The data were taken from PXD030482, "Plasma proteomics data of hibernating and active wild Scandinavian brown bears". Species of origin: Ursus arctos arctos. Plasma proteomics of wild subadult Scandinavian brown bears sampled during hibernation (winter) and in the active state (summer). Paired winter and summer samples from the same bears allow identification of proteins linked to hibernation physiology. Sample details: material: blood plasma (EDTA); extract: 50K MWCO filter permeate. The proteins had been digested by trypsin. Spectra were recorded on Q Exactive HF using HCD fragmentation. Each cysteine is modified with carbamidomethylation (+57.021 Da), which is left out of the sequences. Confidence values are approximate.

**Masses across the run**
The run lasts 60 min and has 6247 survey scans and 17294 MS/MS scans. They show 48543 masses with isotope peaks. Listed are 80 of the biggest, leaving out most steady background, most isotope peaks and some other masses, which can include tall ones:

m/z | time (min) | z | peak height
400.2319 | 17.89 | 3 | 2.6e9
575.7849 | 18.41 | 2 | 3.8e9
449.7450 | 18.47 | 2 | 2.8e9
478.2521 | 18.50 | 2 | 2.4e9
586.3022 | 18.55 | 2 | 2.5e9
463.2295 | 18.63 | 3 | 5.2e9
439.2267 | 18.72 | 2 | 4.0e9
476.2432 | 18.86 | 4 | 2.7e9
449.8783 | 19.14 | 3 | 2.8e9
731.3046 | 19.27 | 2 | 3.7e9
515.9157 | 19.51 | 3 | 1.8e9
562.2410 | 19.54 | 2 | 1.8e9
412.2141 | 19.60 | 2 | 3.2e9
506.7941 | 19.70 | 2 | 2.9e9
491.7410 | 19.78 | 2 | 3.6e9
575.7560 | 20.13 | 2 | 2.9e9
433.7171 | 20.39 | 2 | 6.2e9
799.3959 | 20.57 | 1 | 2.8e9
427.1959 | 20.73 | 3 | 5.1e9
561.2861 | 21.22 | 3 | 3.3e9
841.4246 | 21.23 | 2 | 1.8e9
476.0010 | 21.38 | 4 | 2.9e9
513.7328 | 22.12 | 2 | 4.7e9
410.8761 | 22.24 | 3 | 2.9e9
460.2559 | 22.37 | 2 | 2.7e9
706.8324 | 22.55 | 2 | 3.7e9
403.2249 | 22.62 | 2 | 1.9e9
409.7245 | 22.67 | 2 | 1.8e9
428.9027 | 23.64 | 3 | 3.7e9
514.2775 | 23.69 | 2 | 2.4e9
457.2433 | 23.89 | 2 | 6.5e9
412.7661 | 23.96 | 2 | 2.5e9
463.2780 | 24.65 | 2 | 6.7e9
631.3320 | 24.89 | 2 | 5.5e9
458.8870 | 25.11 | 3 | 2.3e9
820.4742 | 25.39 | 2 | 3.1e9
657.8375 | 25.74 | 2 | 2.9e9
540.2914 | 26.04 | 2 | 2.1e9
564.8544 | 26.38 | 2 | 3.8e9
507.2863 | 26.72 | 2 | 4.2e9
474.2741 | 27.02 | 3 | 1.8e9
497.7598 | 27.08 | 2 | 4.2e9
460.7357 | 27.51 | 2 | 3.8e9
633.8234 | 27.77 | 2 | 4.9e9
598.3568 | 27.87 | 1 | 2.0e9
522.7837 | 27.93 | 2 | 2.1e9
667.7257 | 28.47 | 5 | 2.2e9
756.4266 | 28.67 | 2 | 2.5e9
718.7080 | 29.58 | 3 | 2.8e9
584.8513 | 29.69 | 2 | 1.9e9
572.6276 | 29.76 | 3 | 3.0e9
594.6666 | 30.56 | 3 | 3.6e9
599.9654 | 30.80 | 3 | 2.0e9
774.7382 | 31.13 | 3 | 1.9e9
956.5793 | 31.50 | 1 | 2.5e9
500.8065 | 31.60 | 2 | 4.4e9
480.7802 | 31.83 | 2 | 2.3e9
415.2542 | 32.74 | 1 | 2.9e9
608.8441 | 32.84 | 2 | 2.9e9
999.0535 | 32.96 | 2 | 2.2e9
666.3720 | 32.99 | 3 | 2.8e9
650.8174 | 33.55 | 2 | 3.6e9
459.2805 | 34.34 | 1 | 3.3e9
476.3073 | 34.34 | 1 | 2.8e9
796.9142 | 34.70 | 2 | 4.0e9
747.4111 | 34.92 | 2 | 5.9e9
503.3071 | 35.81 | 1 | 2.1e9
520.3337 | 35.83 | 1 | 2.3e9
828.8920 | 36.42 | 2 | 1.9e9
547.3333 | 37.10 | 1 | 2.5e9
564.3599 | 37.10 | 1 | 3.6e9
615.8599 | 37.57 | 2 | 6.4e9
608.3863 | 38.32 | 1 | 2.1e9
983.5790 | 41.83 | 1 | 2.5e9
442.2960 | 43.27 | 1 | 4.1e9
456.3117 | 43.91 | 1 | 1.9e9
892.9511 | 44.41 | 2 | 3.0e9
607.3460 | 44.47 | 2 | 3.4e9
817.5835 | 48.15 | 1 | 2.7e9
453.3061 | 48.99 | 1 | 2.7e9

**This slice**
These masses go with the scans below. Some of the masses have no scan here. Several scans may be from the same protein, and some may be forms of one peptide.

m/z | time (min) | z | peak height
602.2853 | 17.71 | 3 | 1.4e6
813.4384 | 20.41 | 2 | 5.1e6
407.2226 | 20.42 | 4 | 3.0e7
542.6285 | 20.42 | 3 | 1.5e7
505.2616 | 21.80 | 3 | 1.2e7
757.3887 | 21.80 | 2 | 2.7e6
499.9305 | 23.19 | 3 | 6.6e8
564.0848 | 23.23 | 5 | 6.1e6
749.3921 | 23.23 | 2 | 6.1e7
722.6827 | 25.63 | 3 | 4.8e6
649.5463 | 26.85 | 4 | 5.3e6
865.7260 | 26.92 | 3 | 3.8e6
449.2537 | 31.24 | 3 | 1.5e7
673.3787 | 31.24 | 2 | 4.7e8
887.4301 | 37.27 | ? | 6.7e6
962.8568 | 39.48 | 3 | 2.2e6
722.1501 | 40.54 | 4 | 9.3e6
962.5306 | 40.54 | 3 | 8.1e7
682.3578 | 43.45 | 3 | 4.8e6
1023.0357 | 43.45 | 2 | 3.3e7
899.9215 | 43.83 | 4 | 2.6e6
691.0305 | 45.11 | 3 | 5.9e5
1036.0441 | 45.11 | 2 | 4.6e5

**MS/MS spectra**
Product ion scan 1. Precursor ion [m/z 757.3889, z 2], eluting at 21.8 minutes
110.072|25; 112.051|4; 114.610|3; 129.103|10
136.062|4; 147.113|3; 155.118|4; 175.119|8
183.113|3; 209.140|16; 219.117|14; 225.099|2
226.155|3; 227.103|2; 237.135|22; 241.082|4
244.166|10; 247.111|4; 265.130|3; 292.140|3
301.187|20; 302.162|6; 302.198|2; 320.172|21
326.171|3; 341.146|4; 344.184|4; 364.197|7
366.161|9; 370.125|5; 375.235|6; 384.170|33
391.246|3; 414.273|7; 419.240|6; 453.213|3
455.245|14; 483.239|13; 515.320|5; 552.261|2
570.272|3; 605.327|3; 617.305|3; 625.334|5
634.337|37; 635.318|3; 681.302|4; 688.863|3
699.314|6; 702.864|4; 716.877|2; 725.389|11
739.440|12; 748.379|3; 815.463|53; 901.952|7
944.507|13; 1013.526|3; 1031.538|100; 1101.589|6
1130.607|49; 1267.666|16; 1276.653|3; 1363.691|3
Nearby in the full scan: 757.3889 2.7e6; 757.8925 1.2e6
Fragment annotation: 175.119 [y1 +R] | 375.235 [y3 +TV] | 605.327 [y5 +TE] | 815.463 [y7 +PL] | 944.507 [y8 +E] | 1031.538 [y9 +S] | 1130.607 [y10 +V] | 1267.666 [y11 +H] | 634.337 [y11^2] | 247.111 [b2 +M(ox)V] | 384.170 [b3 +H] | 483.239 [b4 +V] | 570.272 [b5 +S] | 699.314 [b6 +E] | 1013.526 [y9-H2O] | 625.334 [y11-H2O^2] | 183.113 [b2-CH4SO] | 320.172 [b3-CH4SO] | 366.161 [b3-H2O] | 419.240 [b4-CH4SO] | 552.261 [b5-H2O] | 635.318 [b6-CH4SO] | 681.302 [b6-H2O] | 219.117 [a2] | 455.245 [a4] | 725.389 [precursor-CH4SO^2] | 748.379 [precursor-H2O^2] | 209.140 [int(VH-CO)] | 227.103 [int(EP)] | 237.135 [int(VH)] | 326.171 [int(LTE-H2O)] | 344.184 [int(LTE)] | 453.213 [int(HVSE)] | 110.072 [immonium H]
Putative IDs:
#1 M(ox)VHVSEPLTETVR (confident, 99%)

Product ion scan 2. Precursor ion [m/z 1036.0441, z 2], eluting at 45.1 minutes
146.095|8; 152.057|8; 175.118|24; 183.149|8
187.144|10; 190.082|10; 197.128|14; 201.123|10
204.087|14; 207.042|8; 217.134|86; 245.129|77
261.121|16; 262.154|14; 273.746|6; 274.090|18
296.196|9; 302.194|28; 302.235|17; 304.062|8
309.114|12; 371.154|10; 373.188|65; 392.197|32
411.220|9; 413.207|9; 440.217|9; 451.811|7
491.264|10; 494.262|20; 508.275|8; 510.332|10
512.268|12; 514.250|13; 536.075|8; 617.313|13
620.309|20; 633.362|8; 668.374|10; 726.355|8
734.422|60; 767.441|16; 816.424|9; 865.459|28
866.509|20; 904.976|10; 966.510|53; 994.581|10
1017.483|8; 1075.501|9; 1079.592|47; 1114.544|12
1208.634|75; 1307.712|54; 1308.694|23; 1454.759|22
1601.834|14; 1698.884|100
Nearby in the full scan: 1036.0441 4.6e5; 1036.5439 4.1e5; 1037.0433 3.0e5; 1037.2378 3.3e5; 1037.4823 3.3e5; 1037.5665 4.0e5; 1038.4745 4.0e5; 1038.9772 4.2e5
Fragment annotation: 175.118 [y1 +R] | 734.422 [y6] | 865.459 [y7 +M] | 966.510 [y8 +T] | 1079.592 [y9 +L] | 1208.634 [y10 +E] | 1307.712 [y11 +V] | 1454.759 [y12 +F] | 1601.834 [y13 +F] | 1698.884 [y14 +P] | 245.129 [b2 +(+26)-AF] | 373.188 [b3 +Q] | 617.313 [b5 +PF] | 904.976 [y15-H2O^2] | 217.134 [a2] | 392.197 [int(PFF)] | 491.264 [int(PFFV)] | 620.309 [int(PFFVE)]
Putative IDs:
#1 (+26)-AFQPFFVELTMPYSVIR (fairly confident, 85%)
#2 something else (doubtful, 15%)

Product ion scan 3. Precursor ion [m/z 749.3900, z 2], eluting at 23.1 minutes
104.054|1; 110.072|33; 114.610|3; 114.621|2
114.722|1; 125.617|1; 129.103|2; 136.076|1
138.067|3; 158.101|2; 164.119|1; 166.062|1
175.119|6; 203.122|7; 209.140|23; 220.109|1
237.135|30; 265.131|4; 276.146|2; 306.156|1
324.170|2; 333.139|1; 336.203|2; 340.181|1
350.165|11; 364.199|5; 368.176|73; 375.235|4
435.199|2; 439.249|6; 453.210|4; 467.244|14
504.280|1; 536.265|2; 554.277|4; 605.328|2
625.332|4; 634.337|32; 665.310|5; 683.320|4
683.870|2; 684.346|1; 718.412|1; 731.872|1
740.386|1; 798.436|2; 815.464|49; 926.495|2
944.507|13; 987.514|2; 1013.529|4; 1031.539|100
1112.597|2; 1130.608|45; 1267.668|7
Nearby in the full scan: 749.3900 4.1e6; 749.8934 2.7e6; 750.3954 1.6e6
Against scan 1, the neutral mass is about 16.00 Da lighter. Recurring here: scan 1's y3, y5, y7, y8, y9, y10, y11 and y11^2. Moved by the same mass: that scan's b3 to 368.176, b4 to 467.244, b5 to 554.277, b6 to 683.320.
Fragment annotation: 175.119 [y1 +R] | 375.235 [y3 +TV] | 504.280 [y4 +E] | 605.328 [y5 +T] | 718.412 [y6 +L] | 815.464 [y7 +P] | 944.507 [y8 +E] | 1031.539 [y9 +S] | 1130.608 [y10 +V] | 1267.668 [y11 +H] | 634.337 [y11^2] | 683.870 [y12^2 +V] | 368.176 [b3 +MVH] | 467.244 [b4 +V] | 554.277 [b5 +S] | 683.320 [b6 +E] | 798.436 [y7-NH3] | 926.495 [y8-H2O] | 1013.529 [y9-H2O] | 1112.597 [y10-H2O] | 625.332 [y11-H2O^2] | 350.165 [b3-H2O] | 536.265 [b5-H2O] | 665.310 [b6-H2O] | 203.122 [a2] | 340.181 [a3] | 439.249 [a4] | 740.386 [precursor-H2O^2] | 209.140 [int(VH-CO)] | 237.135 [int(VH)] | 306.156 [int(HVS-H2O)] | 324.170 [int(HVS)] | 336.203 [int(VHV)] | 453.210 [int(HVSE)] | 104.054 [immonium M] | 110.072 [immonium H]
Putative IDs:
#1 MVHVSEPLTETVR (confident, 99%)

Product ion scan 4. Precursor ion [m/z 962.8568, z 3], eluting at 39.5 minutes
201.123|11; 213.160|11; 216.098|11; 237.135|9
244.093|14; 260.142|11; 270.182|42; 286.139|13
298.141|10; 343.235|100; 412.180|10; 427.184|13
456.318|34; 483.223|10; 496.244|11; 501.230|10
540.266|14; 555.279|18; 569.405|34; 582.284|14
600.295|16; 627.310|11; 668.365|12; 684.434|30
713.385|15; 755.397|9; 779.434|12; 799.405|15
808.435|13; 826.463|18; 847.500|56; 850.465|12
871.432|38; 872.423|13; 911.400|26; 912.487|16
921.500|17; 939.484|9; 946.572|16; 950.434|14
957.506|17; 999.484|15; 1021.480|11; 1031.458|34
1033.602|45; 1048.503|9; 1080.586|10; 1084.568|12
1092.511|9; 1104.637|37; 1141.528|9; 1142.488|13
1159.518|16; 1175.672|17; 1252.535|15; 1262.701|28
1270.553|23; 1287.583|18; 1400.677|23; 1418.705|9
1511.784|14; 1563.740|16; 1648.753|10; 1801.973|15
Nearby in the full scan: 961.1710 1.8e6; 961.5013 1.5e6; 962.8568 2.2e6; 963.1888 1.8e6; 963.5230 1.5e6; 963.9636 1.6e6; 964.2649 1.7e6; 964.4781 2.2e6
Fragment annotation: 343.235 [y3 +PVK] | 456.318 [y4 +L] | 569.405 [y5 +L] | 684.434 [y6 +N(deam)] | 847.500 [y7 +Y] | 946.572 [y8 +V] | 1033.602 [y9 +S] | 1104.637 [y10 +A] | 1175.672 [y11 +A] | 1262.701 [y12 +S] | 1801.973 [y17] | 286.139 [b3 +AVD] | 501.230 [b5 +QS] | 600.295 [b6 +V] | 713.385 [b7 +L] | 826.463 [b8 +L] | 957.506 [b9 +M] | 1511.784 [b14] | 779.434 [y15-H2O^2] | 483.223 [b5-H2O] | 582.284 [b6-H2O] | 939.484 [b9-H2O] | 201.123 [int(LS)] | 213.160 [int(VL)] | 216.098 [int(QS)] | 244.093 [int(DQ)] | 260.142 [int(MK)] | 298.141 [int(PEA)] | 427.184 [int(PEAE)] | 540.266 [int(PEAEL)]
Putative IDs:
#1 AVDQSVLLMKPEAELSAASVYN(deam)LLPVK (confident, 99%)

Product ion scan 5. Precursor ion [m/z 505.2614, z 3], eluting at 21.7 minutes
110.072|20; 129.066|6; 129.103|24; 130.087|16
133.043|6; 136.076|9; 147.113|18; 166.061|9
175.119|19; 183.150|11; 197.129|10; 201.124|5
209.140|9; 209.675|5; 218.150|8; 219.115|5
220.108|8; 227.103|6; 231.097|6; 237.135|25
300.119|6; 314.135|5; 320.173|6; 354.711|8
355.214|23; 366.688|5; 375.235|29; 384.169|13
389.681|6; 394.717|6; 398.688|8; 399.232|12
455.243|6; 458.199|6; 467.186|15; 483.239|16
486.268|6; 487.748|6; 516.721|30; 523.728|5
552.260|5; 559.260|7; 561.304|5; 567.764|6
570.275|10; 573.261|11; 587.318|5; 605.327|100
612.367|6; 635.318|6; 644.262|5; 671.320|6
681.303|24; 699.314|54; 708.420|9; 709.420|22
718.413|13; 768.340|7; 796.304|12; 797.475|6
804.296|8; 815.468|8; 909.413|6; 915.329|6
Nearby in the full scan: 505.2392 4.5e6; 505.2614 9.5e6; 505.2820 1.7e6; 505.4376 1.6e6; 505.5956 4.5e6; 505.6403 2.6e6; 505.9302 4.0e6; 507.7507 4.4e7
The same neutral mass as scan 1, in a different charge state and at about the same time. The peaks in common include scan 1's b3, b4, b5, b6, y1, y3, y5 and y7.
Fragment annotation: 175.119 [y1 +R] | 375.235 [y3 +TV] | 605.327 [y5 +TE] | 718.413 [y6 +L] | 815.468 [y7 +P] | 384.169 [b3 +M(ox)VH] | 483.239 [b4 +V] | 570.275 [b5 +S] | 699.314 [b6 +E] | 398.688 [b7^2 +P] | 486.268 [y4-H2O] | 587.318 [y5-H2O] | 399.232 [y7-H2O^2] | 320.173 [b3-CH4SO] | 552.260 [b5-H2O] | 635.318 [b6-CH4SO] | 681.303 [b6-H2O] | 389.681 [b7-H2O^2] | 219.115 [a2] | 455.243 [a4] | 671.320 [a6] | 201.124 [int(TV)] | 209.140 [int(VH-CO)] | 227.103 [int(EP)] | 231.097 [int(TE)] | 237.135 [int(VH)] | 314.135 [int(SEP)] | 110.072 [immonium H]
Putative IDs:
#1 M(ox)VHVSEPLTETVR (confident, 98%)

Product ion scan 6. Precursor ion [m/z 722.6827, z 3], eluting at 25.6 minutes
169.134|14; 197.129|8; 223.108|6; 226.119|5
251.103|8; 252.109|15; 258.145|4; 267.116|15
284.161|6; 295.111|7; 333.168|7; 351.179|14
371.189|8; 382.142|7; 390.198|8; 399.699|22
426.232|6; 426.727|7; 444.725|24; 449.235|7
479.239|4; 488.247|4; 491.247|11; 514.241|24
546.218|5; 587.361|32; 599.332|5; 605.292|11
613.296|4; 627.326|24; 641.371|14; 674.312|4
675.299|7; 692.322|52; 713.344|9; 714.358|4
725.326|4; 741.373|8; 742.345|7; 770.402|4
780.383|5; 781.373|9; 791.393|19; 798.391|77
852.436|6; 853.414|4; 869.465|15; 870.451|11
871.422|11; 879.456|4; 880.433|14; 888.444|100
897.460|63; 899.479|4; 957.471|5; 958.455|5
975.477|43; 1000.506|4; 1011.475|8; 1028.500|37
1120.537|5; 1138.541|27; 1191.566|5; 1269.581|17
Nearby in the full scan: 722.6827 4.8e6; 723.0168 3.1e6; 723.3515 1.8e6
Fragment annotation: 390.198 [y3 +NEK] | 491.247 [y4 +T] | 605.292 [y5 +N] | 692.322 [y6 +S] | 791.393 [y7 +V] | 888.444 [y8 +P] | 444.725 [y8^2] | 975.477 [y9 +S] | 488.247 [y9^2] | 1138.541 [y10 +Y] | 1269.581 [y11 +M] | 713.344 [y13^2 +GV] | 252.109 [b2 +HN] | 351.179 [b3 +V] | 514.241 [b4 +Y] | 627.326 [b5 +I] | 741.373 [b6 +N] | 371.189 [b6^2] | 798.391 [b7 +G] | 399.699 [b7^2] | 897.460 [b8 +V] | 449.235 [b8^2] | 1028.500 [b9 +M] | 1191.566 [b10 +Y] | 781.373 [b14^2] | 258.145 [y2-H2O] | 674.312 [y6-H2O] | 675.299 [y6-NH3] | 871.422 [y8-NH3] | 957.471 [y9-H2O] | 958.455 [y9-NH3] | 479.239 [y9-H2O^2] | 1120.537 [y10-H2O] | 333.168 [b3-H2O] | 780.383 [b7-H2O] | 879.456 [b8-H2O] | 880.433 [b8-NH3] | 1011.475 [b9-NH3] | 599.332 [a5] | 869.465 [a8] | 1000.506 [a9] | 169.134 [int(PV-CO)] | 197.129 [int(PV)] | 223.108 [int(YS-CO)] | 251.103 [int(YS)] | 267.116 [int(MY-CO)] | 284.161 [int(SPV)] | 295.111 [int(MY)] | 382.142 [int(MYS)] | 613.296 [int(PVSNTN)]
Putative IDs:
#1 HNVYINGVMYSPVSNTNEK (confident, 99%)

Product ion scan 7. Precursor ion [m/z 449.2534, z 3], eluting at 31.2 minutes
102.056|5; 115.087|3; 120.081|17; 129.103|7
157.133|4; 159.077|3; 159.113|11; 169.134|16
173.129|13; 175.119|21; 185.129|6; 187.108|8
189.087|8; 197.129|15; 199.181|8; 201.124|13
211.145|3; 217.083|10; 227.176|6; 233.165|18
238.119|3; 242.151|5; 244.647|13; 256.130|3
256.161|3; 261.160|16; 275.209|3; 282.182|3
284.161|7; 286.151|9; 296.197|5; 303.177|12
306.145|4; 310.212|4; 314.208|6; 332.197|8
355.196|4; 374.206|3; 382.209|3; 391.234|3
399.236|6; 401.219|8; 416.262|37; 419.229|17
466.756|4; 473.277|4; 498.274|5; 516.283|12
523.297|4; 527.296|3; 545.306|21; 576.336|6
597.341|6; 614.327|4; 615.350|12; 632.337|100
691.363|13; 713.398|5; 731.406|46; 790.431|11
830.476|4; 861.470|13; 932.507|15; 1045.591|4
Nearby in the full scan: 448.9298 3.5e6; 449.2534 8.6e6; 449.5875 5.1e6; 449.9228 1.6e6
Fragment annotation: 175.119 [y1 +R] | 303.177 [y2 +Q] | 416.262 [y3 +L] | 545.306 [y4 +E] | 632.337 [y5 +S] | 731.406 [y6 +V] | 830.476 [y7 +V] | 261.160 [b2 +LF] | 332.197 [b3 +A] | 419.229 [b4 +S] | 516.283 [b5 +P] | 615.350 [b6 +V] | 286.151 [y2-NH3] | 399.236 [y3-NH3] | 527.296 [y4-H2O] | 614.327 [y5-H2O] | 713.398 [y6-H2O] | 401.219 [b4-H2O] | 498.274 [b5-H2O] | 597.341 [b6-H2O] | 233.165 [a2] | 391.234 [a4] | 159.077 [int(AS)] | 169.134 [int(PV-CO)] | 189.087 [int(SE-CO)] | 197.129 [int(PV)] | 217.083 [int(SE)] | 238.119 [int(ASP-H2O)] | 242.151 [int(LQ)] | 256.130 [int(ASP)] | 284.161 [int(SPV)] | 296.197 [int(PVV)] | 306.145 [int(FAS)] | 355.196 [int(ASPV)] | 102.056 [immonium E] | 120.081 [immonium F]
Putative IDs:
#1 LFASPVVSELQR (confident, 99%)
Probably co-isolated: VSLLAAVDEATKK (3+), giving 187.108 [b2] | 275.209 [y2] | 576.336 [y5] | 691.363 [y6] | 790.431 [y7] | 861.470 [y8] | 932.507 [y9] | 1045.591 [y10]

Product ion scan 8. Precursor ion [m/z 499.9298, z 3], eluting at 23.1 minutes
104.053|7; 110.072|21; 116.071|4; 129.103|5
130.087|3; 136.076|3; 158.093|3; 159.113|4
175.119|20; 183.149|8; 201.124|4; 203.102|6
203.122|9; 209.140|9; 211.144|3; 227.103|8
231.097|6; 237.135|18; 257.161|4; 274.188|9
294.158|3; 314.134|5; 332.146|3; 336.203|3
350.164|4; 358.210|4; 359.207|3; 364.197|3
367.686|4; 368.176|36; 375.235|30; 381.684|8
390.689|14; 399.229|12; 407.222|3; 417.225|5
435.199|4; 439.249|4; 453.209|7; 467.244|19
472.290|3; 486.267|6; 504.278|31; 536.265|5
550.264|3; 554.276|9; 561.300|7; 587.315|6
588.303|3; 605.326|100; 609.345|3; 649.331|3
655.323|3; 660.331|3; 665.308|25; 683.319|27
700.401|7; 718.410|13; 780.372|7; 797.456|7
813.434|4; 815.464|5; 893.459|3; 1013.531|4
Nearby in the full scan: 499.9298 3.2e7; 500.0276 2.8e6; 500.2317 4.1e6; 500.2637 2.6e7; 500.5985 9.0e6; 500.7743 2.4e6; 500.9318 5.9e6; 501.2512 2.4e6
The same neutral mass as scan 3, at another charge and at about the same time. Shared peaks include scan 3's b5, b6, y1, y3, y4, y5, y6 and y7.
Fragment annotation: 175.119 [y1 +R] | 274.188 [y2 +V] | 375.235 [y3 +T] | 504.278 [y4 +E] | 605.326 [y5 +T] | 718.410 [y6 +L] | 815.464 [y7 +P] | 368.176 [b3 +MVH] | 467.244 [b4 +V] | 554.276 [b5 +S] | 683.319 [b6 +E] | 780.372 [b7 +P] | 390.689 [b7^2] | 893.459 [b8 +L] | 158.093 [y1-NH3] | 257.161 [y2-NH3] | 358.210 [y3-NH3] | 486.267 [y4-H2O] | 587.315 [y5-H2O] | 588.303 [y5-NH3] | 294.158 [y5-H2O^2] | 700.401 [y6-H2O] | 797.456 [y7-H2O] | 399.229 [y7-H2O^2] | 1013.531 [y9-H2O] | 350.164 [b3-H2O] | 536.265 [b5-H2O] | 665.308 [b6-H2O] | 381.684 [b7-H2O^2] | 203.122 [a2] | 439.249 [a4] | 655.323 [a6] | 183.149 [int(PL-CO)] | 201.124 [int(TV)] | 203.102 [int(TE-CO)] | 209.140 [int(VH-CO)] | 211.144 [int(PL)] | 227.103 [int(EP)] | 231.097 [int(TE)] | 237.135 [int(VH)] | 314.134 [int(SEP)] | 332.146 [int(TET)] | 336.203 [int(VHV)] | 453.209 [int(HVSE)] | 104.053 [immonium M] | 110.072 [immonium H]
Putative IDs:
#1 MVHVSEPLTETVR (confident, 99%)

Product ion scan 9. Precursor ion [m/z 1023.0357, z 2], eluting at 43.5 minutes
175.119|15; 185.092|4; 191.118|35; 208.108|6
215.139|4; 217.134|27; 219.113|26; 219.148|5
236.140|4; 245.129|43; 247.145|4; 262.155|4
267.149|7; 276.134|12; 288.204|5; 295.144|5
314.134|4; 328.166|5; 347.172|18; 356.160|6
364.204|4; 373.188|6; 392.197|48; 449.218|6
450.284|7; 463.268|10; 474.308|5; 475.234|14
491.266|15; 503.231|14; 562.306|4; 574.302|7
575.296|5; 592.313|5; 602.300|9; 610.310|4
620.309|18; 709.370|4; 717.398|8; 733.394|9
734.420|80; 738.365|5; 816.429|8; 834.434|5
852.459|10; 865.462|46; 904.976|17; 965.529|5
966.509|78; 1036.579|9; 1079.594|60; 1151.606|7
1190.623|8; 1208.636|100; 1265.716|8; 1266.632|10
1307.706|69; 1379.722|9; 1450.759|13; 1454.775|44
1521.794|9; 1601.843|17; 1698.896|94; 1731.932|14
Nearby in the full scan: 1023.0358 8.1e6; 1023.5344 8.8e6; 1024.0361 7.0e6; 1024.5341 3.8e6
Compared with scan 2, this peptide measures about 26.02 Da lighter. The peaks in common include scan 2's y7, y8, y9, y10, y11, y12, y13 and y14. Shifted by that mass: that scan's b2 to 219.113, b3 to 347.172.
Fragment annotation: 175.119 [y1 +R] | 288.204 [y2 +I] | 474.308 [y4 +SV] | 734.420 [y6 +PY] | 865.462 [y7 +M] | 966.509 [y8 +T] | 1079.594 [y9 +L] | 1208.636 [y10 +E] | 1307.706 [y11 +V] | 1454.775 [y12 +F] | 1601.843 [y13 +F] | 1698.896 [y14 +P] | 219.113 [b2 +AF] | 347.172 [b3 +Q] | 738.365 [b6 +PFF] | 717.398 [y6-NH3] | 1190.623 [y10-H2O] | 904.976 [y15-H2O^2] | 191.118 [a2] | 215.139 [int(LT)] | 217.134 [int(PF-CO)] | 219.148 [int(FV-CO)] | 245.129 [int(PF)] | 247.145 [int(FV)] | 267.149 [int(FF-CO)] | 276.134 [int(FQ)] | 295.144 [int(FF)] | 373.188 [int(FQP)] | 392.197 [int(PFF)] | 491.266 [int(PFFV)] | 620.309 [int(PFFVE)] | 733.394 [int(PFFVEL)]
Putative IDs:
#1 AFQPFFVELTMPYSVIR (confident, 99%)

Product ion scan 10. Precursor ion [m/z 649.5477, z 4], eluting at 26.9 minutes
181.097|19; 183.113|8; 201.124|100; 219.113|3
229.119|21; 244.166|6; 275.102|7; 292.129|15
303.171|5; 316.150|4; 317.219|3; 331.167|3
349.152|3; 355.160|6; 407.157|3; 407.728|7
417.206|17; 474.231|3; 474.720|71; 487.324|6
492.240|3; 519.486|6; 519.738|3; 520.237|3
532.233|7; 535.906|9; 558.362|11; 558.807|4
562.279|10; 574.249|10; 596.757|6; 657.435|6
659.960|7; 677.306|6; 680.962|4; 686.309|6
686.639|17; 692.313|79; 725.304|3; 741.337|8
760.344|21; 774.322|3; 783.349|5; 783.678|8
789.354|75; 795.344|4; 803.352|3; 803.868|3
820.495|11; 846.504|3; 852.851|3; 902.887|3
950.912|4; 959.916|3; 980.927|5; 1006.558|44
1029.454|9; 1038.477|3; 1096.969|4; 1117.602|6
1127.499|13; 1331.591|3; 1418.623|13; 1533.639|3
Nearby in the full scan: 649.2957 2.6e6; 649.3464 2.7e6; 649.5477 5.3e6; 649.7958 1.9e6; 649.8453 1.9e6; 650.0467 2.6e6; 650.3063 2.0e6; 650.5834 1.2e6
Fragment annotation: 562.279 [y4] | 677.306 [y5 +D] | 417.206 [y6^2 +R] | 474.720 [y7^2 +D] | 532.233 [y8^2 +D] | 355.160 [y8^3] | 596.757 [y9^2 +E] | 725.304 [y11^2 +QE] | 803.352 [y12^2 +R] | 535.906 [y12^3] | 574.249 [y13^3 +N(deam)] | 659.960 [y16^3 +GSL] | 692.313 [y17^3 +P] | 741.337 [y18^3 +F] | 760.344 [y19^3 +G] | 789.354 [y20^3 +S] | 229.119 [b2 +DL] | 316.150 [b3 +S] | 520.237 [b5 +GF] | 1096.969 [b19^2] | 980.927 [y16-NH3^2] | 1029.454 [y17-NH3^2] | 950.912 [b17-NH3^2] | 201.124 [a2] | 292.129 [int(SGF)]
Putative IDs:
#1 DLSGFPGSLN(deam)RQEEDDRDCINR at M+1 (leaning, 70%)
#2 DLSGFPGSLNRQEEDDRDCINR at M+2 (doubtful, 20%)
The 1 Da shift has two readings: isotope or deamidation.

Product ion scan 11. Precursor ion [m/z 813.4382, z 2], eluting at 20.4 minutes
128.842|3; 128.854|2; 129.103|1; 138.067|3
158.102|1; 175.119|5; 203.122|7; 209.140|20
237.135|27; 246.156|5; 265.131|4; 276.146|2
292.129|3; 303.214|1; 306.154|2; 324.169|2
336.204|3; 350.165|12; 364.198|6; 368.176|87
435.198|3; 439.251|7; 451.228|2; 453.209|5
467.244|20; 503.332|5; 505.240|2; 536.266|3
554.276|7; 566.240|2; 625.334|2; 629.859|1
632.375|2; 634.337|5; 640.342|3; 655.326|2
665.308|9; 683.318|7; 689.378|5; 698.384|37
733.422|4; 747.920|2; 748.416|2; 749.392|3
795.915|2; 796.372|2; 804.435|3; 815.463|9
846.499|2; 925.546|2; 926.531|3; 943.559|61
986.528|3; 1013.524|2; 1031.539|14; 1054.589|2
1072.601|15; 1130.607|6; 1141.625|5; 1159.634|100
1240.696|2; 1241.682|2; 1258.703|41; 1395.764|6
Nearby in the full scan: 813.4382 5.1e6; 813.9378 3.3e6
Relative to scan 8, the neutral mass is about 128.09 Da heavier. The peaks in common include scan 8's b3, b4, b5 and b6. Moved by the same mass: scan 8's y1 to 303.214 (y2 here), y3 to 503.332 (y4 here), y4 to 632.375 (y5 here), y5 to 733.422 (y6 here), y6 to 846.499 (y7 here).
Fragment annotation: 303.214 [y2 +RK] | 503.332 [y4 +TV] | 632.375 [y5 +E] | 733.422 [y6 +T] | 846.499 [y7 +L] | 943.559 [y8 +P] | 1072.601 [y9 +E] | 1159.634 [y10 +S] | 1258.703 [y11 +V] | 629.859 [y11^2] | 1395.764 [y12 +H] | 698.384 [y12^2] | 747.920 [y13^2 +V] | 368.176 [b3 +MVH] | 467.244 [b4 +V] | 554.276 [b5 +S] | 683.318 [b6 +E] | 129.103 [y1-H2O] | 925.546 [y8-H2O] | 926.531 [y8-NH3] | 1054.589 [y9-H2O] | 1141.625 [y10-H2O] | 1240.696 [y11-H2O] | 1241.682 [y11-NH3] | 689.378 [y12-H2O^2] | 350.165 [b3-H2O] | 536.266 [b5-H2O] | 665.308 [b6-H2O] | 203.122 [a2] | 439.251 [a4] | 655.326 [a6] | 804.435 [precursor-H2O^2] | 209.140 [int(VH-CO)] | 237.135 [int(VH)] | 306.154 [int(HVS-H2O)] | 324.169 [int(HVS)] | 336.204 [int(VHV)] | 453.209 [int(HVSE)] | 748.416 [y13^2 13C]
Putative IDs:
#1 MVHVSEPLTETVRK (confident, 99%)

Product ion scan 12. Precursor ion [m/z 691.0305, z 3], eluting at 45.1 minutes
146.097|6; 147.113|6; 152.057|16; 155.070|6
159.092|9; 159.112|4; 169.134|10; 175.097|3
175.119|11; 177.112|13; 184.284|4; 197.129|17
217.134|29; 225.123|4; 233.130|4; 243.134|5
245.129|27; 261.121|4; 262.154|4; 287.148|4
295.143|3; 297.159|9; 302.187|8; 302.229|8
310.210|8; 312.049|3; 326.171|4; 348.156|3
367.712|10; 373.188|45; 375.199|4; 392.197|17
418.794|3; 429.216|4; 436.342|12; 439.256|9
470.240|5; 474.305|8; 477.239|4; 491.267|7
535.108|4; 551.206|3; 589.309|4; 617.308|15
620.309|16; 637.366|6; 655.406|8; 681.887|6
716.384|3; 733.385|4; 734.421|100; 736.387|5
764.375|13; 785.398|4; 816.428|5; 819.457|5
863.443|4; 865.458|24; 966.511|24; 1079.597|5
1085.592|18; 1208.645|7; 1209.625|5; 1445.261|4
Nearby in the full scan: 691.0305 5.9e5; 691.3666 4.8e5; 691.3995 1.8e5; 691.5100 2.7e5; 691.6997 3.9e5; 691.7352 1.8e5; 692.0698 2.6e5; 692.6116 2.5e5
The same neutral mass as scan 2, at another charge and at about the same time. The peaks in common include that scan's b3, b5, y1, y6, y7, y8, y9 and y10.
Fragment annotation: 175.119 [y1 +R] | 474.305 [y4 +SVI] | 637.366 [y5 +Y] | 734.421 [y6 +P] | 367.712 [y6^2] | 865.458 [y7 +M] | 966.511 [y8 +T] | 1079.597 [y9 +L] | 1208.645 [y10 +E] | 245.129 [b2 +(+26)-AF] | 373.188 [b3 +Q] | 470.240 [b4 +P] | 617.308 [b5 +F] | 764.375 [b6 +F] | 863.443 [b7 +V] | 217.134 [a2] | 589.309 [a5] | 736.387 [a6] | 225.123 [int(EL-H2O)] | 233.130 [int(PY-CO)] | 243.134 [int(EL)] | 261.121 [int(PY)] | 295.143 [int(FF)] | 348.156 [int(PYS)] | 392.197 [int(PFF)] | 491.267 [int(PFFV)] | 620.309 [int(PFFVE)]
Putative IDs:
#1 (+26)-AFQPFFVELTMPYSVIR (fairly confident, 90%)

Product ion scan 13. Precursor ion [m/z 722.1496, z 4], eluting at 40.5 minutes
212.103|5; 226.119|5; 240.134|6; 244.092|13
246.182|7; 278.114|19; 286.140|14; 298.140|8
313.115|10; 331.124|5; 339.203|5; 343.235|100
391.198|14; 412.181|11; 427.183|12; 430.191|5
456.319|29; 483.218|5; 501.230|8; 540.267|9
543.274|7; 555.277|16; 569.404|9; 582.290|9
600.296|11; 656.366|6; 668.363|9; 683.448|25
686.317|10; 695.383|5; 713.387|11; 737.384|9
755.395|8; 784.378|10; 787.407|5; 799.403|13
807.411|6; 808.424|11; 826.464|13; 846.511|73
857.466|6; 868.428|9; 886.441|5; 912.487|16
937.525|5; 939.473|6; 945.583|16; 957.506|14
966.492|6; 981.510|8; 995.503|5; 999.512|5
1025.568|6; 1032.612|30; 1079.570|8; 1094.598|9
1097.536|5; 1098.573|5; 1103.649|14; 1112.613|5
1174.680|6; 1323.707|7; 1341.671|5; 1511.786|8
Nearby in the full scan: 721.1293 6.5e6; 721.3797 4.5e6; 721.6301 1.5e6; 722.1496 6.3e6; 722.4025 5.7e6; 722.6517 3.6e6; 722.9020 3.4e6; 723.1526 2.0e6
Relative to scan 4, this peptide measures about 0.98 Da lighter. Recurring here: scan 4's b6, b7, b8, b9, b14, y3, y4 and y5. Moved by the same mass: that scan's y6 to 683.448, y7 to 846.511, y8 to 945.583, y9 to 1032.612, y10 to 1103.649.
Fragment annotation: 246.182 [y2 +VK] | 343.235 [y3 +P] | 456.319 [y4 +L] | 569.404 [y5 +L] | 683.448 [y6 +N] | 846.511 [y7 +Y] | 945.583 [y8 +V] | 1032.612 [y9 +S] | 1103.649 [y10 +A] | 1174.680 [y11 +A] | 286.140 [b3 +AVD] | 501.230 [b5 +QS] | 600.296 [b6 +V] | 713.387 [b7 +L] | 826.464 [b8 +L] | 957.506 [b9 +M] | 1511.786 [b14] | 483.218 [b5-H2O] | 582.290 [b6-H2O] | 244.092 [int(DQ)] | 278.114 [int(YN)] | 298.140 [int(PEA)] | 313.115 [int(DQS-H2O)] | 331.124 [int(DQS)] | 391.198 [int(YNL)] | 427.183 [int(PEAE)] | 430.191 [int(VDQS)] | 540.267 [int(PEAEL)]
Putative IDs:
#1 AVDQSVLLMKPEAELSAASVYNLLPVK (confident, 99%)

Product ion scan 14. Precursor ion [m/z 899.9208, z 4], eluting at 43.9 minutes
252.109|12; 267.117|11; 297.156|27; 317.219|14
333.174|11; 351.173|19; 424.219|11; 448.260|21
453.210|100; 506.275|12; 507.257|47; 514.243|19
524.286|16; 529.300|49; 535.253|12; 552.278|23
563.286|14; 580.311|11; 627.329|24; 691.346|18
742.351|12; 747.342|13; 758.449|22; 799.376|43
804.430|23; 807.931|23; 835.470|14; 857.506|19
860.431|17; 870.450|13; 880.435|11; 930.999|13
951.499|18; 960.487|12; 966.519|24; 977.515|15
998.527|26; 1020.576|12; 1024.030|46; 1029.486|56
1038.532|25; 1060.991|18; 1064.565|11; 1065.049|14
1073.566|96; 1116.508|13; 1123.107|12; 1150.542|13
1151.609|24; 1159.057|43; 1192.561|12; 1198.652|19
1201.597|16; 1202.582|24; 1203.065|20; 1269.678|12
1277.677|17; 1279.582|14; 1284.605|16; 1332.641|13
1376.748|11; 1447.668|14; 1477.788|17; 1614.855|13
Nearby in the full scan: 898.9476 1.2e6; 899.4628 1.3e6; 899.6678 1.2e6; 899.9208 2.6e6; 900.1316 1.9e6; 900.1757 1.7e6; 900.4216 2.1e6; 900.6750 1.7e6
Fragment annotation: 317.219 [y3 +GLK] | 448.260 [y4 +M] | 563.286 [y5 +D] | 691.346 [y6 +Q] | 804.430 [y7 +L] | 951.499 [y8 +F] | 1038.532 [y9 +S] | 1201.597 [y10 +Y] | 1332.641 [y11 +M] | 1447.668 [y12 +D] | 1060.991 [y18^2] | 1159.057 [y20^2 +PV] | 1202.582 [y21^2 +S] | 252.109 [b2 +HN] | 351.173 [b3 +V] | 514.243 [b4 +Y] | 627.329 [b5 +I] | 742.351 [b6 +N(deam)] | 799.376 [b7 +G] | 1029.486 [b9 +VM] | 1192.561 [b10 +Y] | 1279.582 [b11 +S] | 880.435 [b8-H2O]
Putative IDs:
#1 HNVYIN(deam)GVMYSPVSNTNEKDMYSFLQDMGLK at M+1 (fairly confident, 90%)

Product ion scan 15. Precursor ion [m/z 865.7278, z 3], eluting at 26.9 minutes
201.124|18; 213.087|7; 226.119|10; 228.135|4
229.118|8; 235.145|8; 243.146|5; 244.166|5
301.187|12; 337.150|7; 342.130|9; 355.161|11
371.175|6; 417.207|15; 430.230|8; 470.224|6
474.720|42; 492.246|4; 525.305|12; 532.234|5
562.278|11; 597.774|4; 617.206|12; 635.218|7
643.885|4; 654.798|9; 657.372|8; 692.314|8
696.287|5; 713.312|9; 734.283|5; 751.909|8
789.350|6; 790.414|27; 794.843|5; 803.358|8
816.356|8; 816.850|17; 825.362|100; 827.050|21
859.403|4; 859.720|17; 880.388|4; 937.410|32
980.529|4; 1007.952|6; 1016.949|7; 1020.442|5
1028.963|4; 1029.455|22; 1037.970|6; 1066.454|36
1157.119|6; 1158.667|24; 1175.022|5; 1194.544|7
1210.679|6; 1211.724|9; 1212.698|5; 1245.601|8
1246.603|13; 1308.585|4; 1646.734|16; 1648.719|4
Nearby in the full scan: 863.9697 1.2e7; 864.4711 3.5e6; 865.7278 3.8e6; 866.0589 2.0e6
Fragment annotation: 562.278 [y4] | 417.207 [y6^2 +RD] | 474.720 [y7^2 +D] | 532.234 [y8^2 +D] | 803.358 [y12^2] | 1037.970 [y17^2] | 789.350 [y20^3 +SGF] | 827.050 [y21^3 +L] | 229.118 [b2 +DL] | 1646.734 [b15] | 1016.949 [b18^2 +DRD] | 794.843 [y12-NH3^2] | 1028.963 [y17-H2O^2] | 1029.455 [y17-NH3^2] | 1175.022 [y20-NH3^2] | 355.161 [b4-H2O] | 1007.952 [b18-H2O^2] | 201.124 [a2] | 859.720 [precursor-NH3^3] | 470.224 [int(PGSLN(deam))]
Putative IDs:
#1 DLSGFPGSLN(deam)RQEEDDRDCINR at M+1 (fairly confident, 90%)

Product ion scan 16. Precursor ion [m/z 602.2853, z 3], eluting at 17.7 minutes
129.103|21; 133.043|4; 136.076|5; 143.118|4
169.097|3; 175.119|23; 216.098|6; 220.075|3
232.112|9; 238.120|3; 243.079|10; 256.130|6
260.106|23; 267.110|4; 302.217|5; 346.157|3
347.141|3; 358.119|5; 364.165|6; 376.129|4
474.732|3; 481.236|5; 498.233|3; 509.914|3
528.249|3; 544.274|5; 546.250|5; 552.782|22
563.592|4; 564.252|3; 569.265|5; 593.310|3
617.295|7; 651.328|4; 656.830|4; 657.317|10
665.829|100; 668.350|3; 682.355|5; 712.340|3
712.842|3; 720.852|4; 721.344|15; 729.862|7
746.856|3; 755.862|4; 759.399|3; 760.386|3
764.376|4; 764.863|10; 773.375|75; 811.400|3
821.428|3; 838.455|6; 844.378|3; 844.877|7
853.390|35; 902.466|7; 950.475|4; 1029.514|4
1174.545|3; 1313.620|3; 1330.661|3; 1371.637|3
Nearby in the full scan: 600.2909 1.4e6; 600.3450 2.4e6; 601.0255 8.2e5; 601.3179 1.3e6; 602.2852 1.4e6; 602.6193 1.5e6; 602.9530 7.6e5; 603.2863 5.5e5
Fragment annotation: 175.119 [y1 +R] | 668.350 [y5] | 838.455 [y7 +AV] | 552.782 [y9^2 +HE] | 1330.661 [y11 +PE] | 665.829 [y11^2] | 729.862 [y12^2 +Q] | 773.375 [y13^2 +S] | 853.390 [y14^2 +C] | 569.265 [y14^3] | 260.106 [b2 +VC] | 347.141 [b3 +S] | 651.328 [y5-NH3] | 821.428 [y7-NH3] | 950.475 [y8-NH3] | 544.274 [y9-NH3^2] | 1313.620 [y11-NH3] | 656.830 [y11-H2O^2] | 657.317 [y11-NH3^2] | 720.852 [y12-H2O^2] | 721.344 [y12-NH3^2] | 764.376 [y13-H2O^2] | 764.863 [y13-NH3^2] | 844.378 [y14-H2O^2] | 844.877 [y14-NH3^2] | 232.112 [a2] | 216.098 [int(SQ)] | 267.110 [int(EH)] | 358.119 [int(CSQ-H2O)] | 364.165 [int(PEH)] | 376.129 [int(CSQ)] | 133.043 [immonium C(cam)] | 136.076 [immonium Y]
Putative IDs:
#1 VCSQPEHEAVYSSRR (confident, 99%)

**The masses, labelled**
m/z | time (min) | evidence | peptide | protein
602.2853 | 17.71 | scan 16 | VCSQPEHEAVYSSRR | Alpha-2-macroglobulin (A0A384CLK6)
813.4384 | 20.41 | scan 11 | MVHVSEPLTETVRK | Alpha-2-macroglobulin (A0A384CLK6)
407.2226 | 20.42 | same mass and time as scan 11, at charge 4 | MVHVSEPLTETVRK | Alpha-2-macroglobulin (A0A384CLK6)
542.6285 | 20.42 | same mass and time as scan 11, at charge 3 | MVHVSEPLTETVRK | Alpha-2-macroglobulin (A0A384CLK6)
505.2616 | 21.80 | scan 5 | M(ox)VHVSEPLTETVR | Alpha-2-macroglobulin (A0A384CLK6)
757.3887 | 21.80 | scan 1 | M(ox)VHVSEPLTETVR | Alpha-2-macroglobulin (A0A384CLK6)
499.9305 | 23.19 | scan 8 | MVHVSEPLTETVR | Alpha-2-macroglobulin (A0A384CLK6)
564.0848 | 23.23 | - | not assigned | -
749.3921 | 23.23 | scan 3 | MVHVSEPLTETVR | Alpha-2-macroglobulin (A0A384CLK6)
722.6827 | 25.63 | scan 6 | HNVYINGVMYSPVSNTNEK | Alpha-2-macroglobulin (A0A384CLK6)
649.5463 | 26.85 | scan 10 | DLSGFPGSLN(deam)RQEEDDRDCINR at M+1 (uncertain) | Alpha-2-macroglobulin (A0A384CLK6)
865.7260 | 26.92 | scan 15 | DLSGFPGSLN(deam)RQEEDDRDCINR at M+1 | Alpha-2-macroglobulin (A0A384CLK6)
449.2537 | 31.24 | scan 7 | LFASPVVSELQR | Alpha-2-macroglobulin (A0A384CLK6)
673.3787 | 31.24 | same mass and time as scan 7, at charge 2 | LFASPVVSELQR | Alpha-2-macroglobulin (A0A384CLK6)
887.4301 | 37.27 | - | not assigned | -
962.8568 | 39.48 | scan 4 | AVDQSVLLMKPEAELSAASVYN(deam)LLPVK | Alpha-2-macroglobulin (A0A384CLK6)
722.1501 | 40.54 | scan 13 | AVDQSVLLMKPEAELSAASVYNLLPVK | Alpha-2-macroglobulin (A0A384CLK6)
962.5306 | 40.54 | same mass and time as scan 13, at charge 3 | AVDQSVLLMKPEAELSAASVYNLLPVK | Alpha-2-macroglobulin (A0A384CLK6)
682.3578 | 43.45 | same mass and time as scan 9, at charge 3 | AFQPFFVELTMPYSVIR | Alpha-2-macroglobulin (A0A384CLK6)
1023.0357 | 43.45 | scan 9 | AFQPFFVELTMPYSVIR | Alpha-2-macroglobulin (A0A384CLK6)
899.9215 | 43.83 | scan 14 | HNVYIN(deam)GVMYSPVSNTNEKDMYSFLQDMGLK at M+1 | Alpha-2-macroglobulin (A0A384CLK6)
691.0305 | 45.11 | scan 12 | (+26)-AFQPFFVELTMPYSVIR | Alpha-2-macroglobulin (A0A384CLK6)
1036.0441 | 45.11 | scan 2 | (+26)-AFQPFFVELTMPYSVIR | Alpha-2-macroglobulin (A0A384CLK6)

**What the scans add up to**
- Scans 1, 2, 3, 4, 5, 6, 7, 8, 9, 10, 11, 12, 13, 14, 15 and 16: 9 peptides of Alpha-2-macroglobulin (LOC103669158, A0A384CLK6, Ursus maritimus). These scans cover residues 624-703, 715-741, 748-761 and 816-832 of its 1500 residues.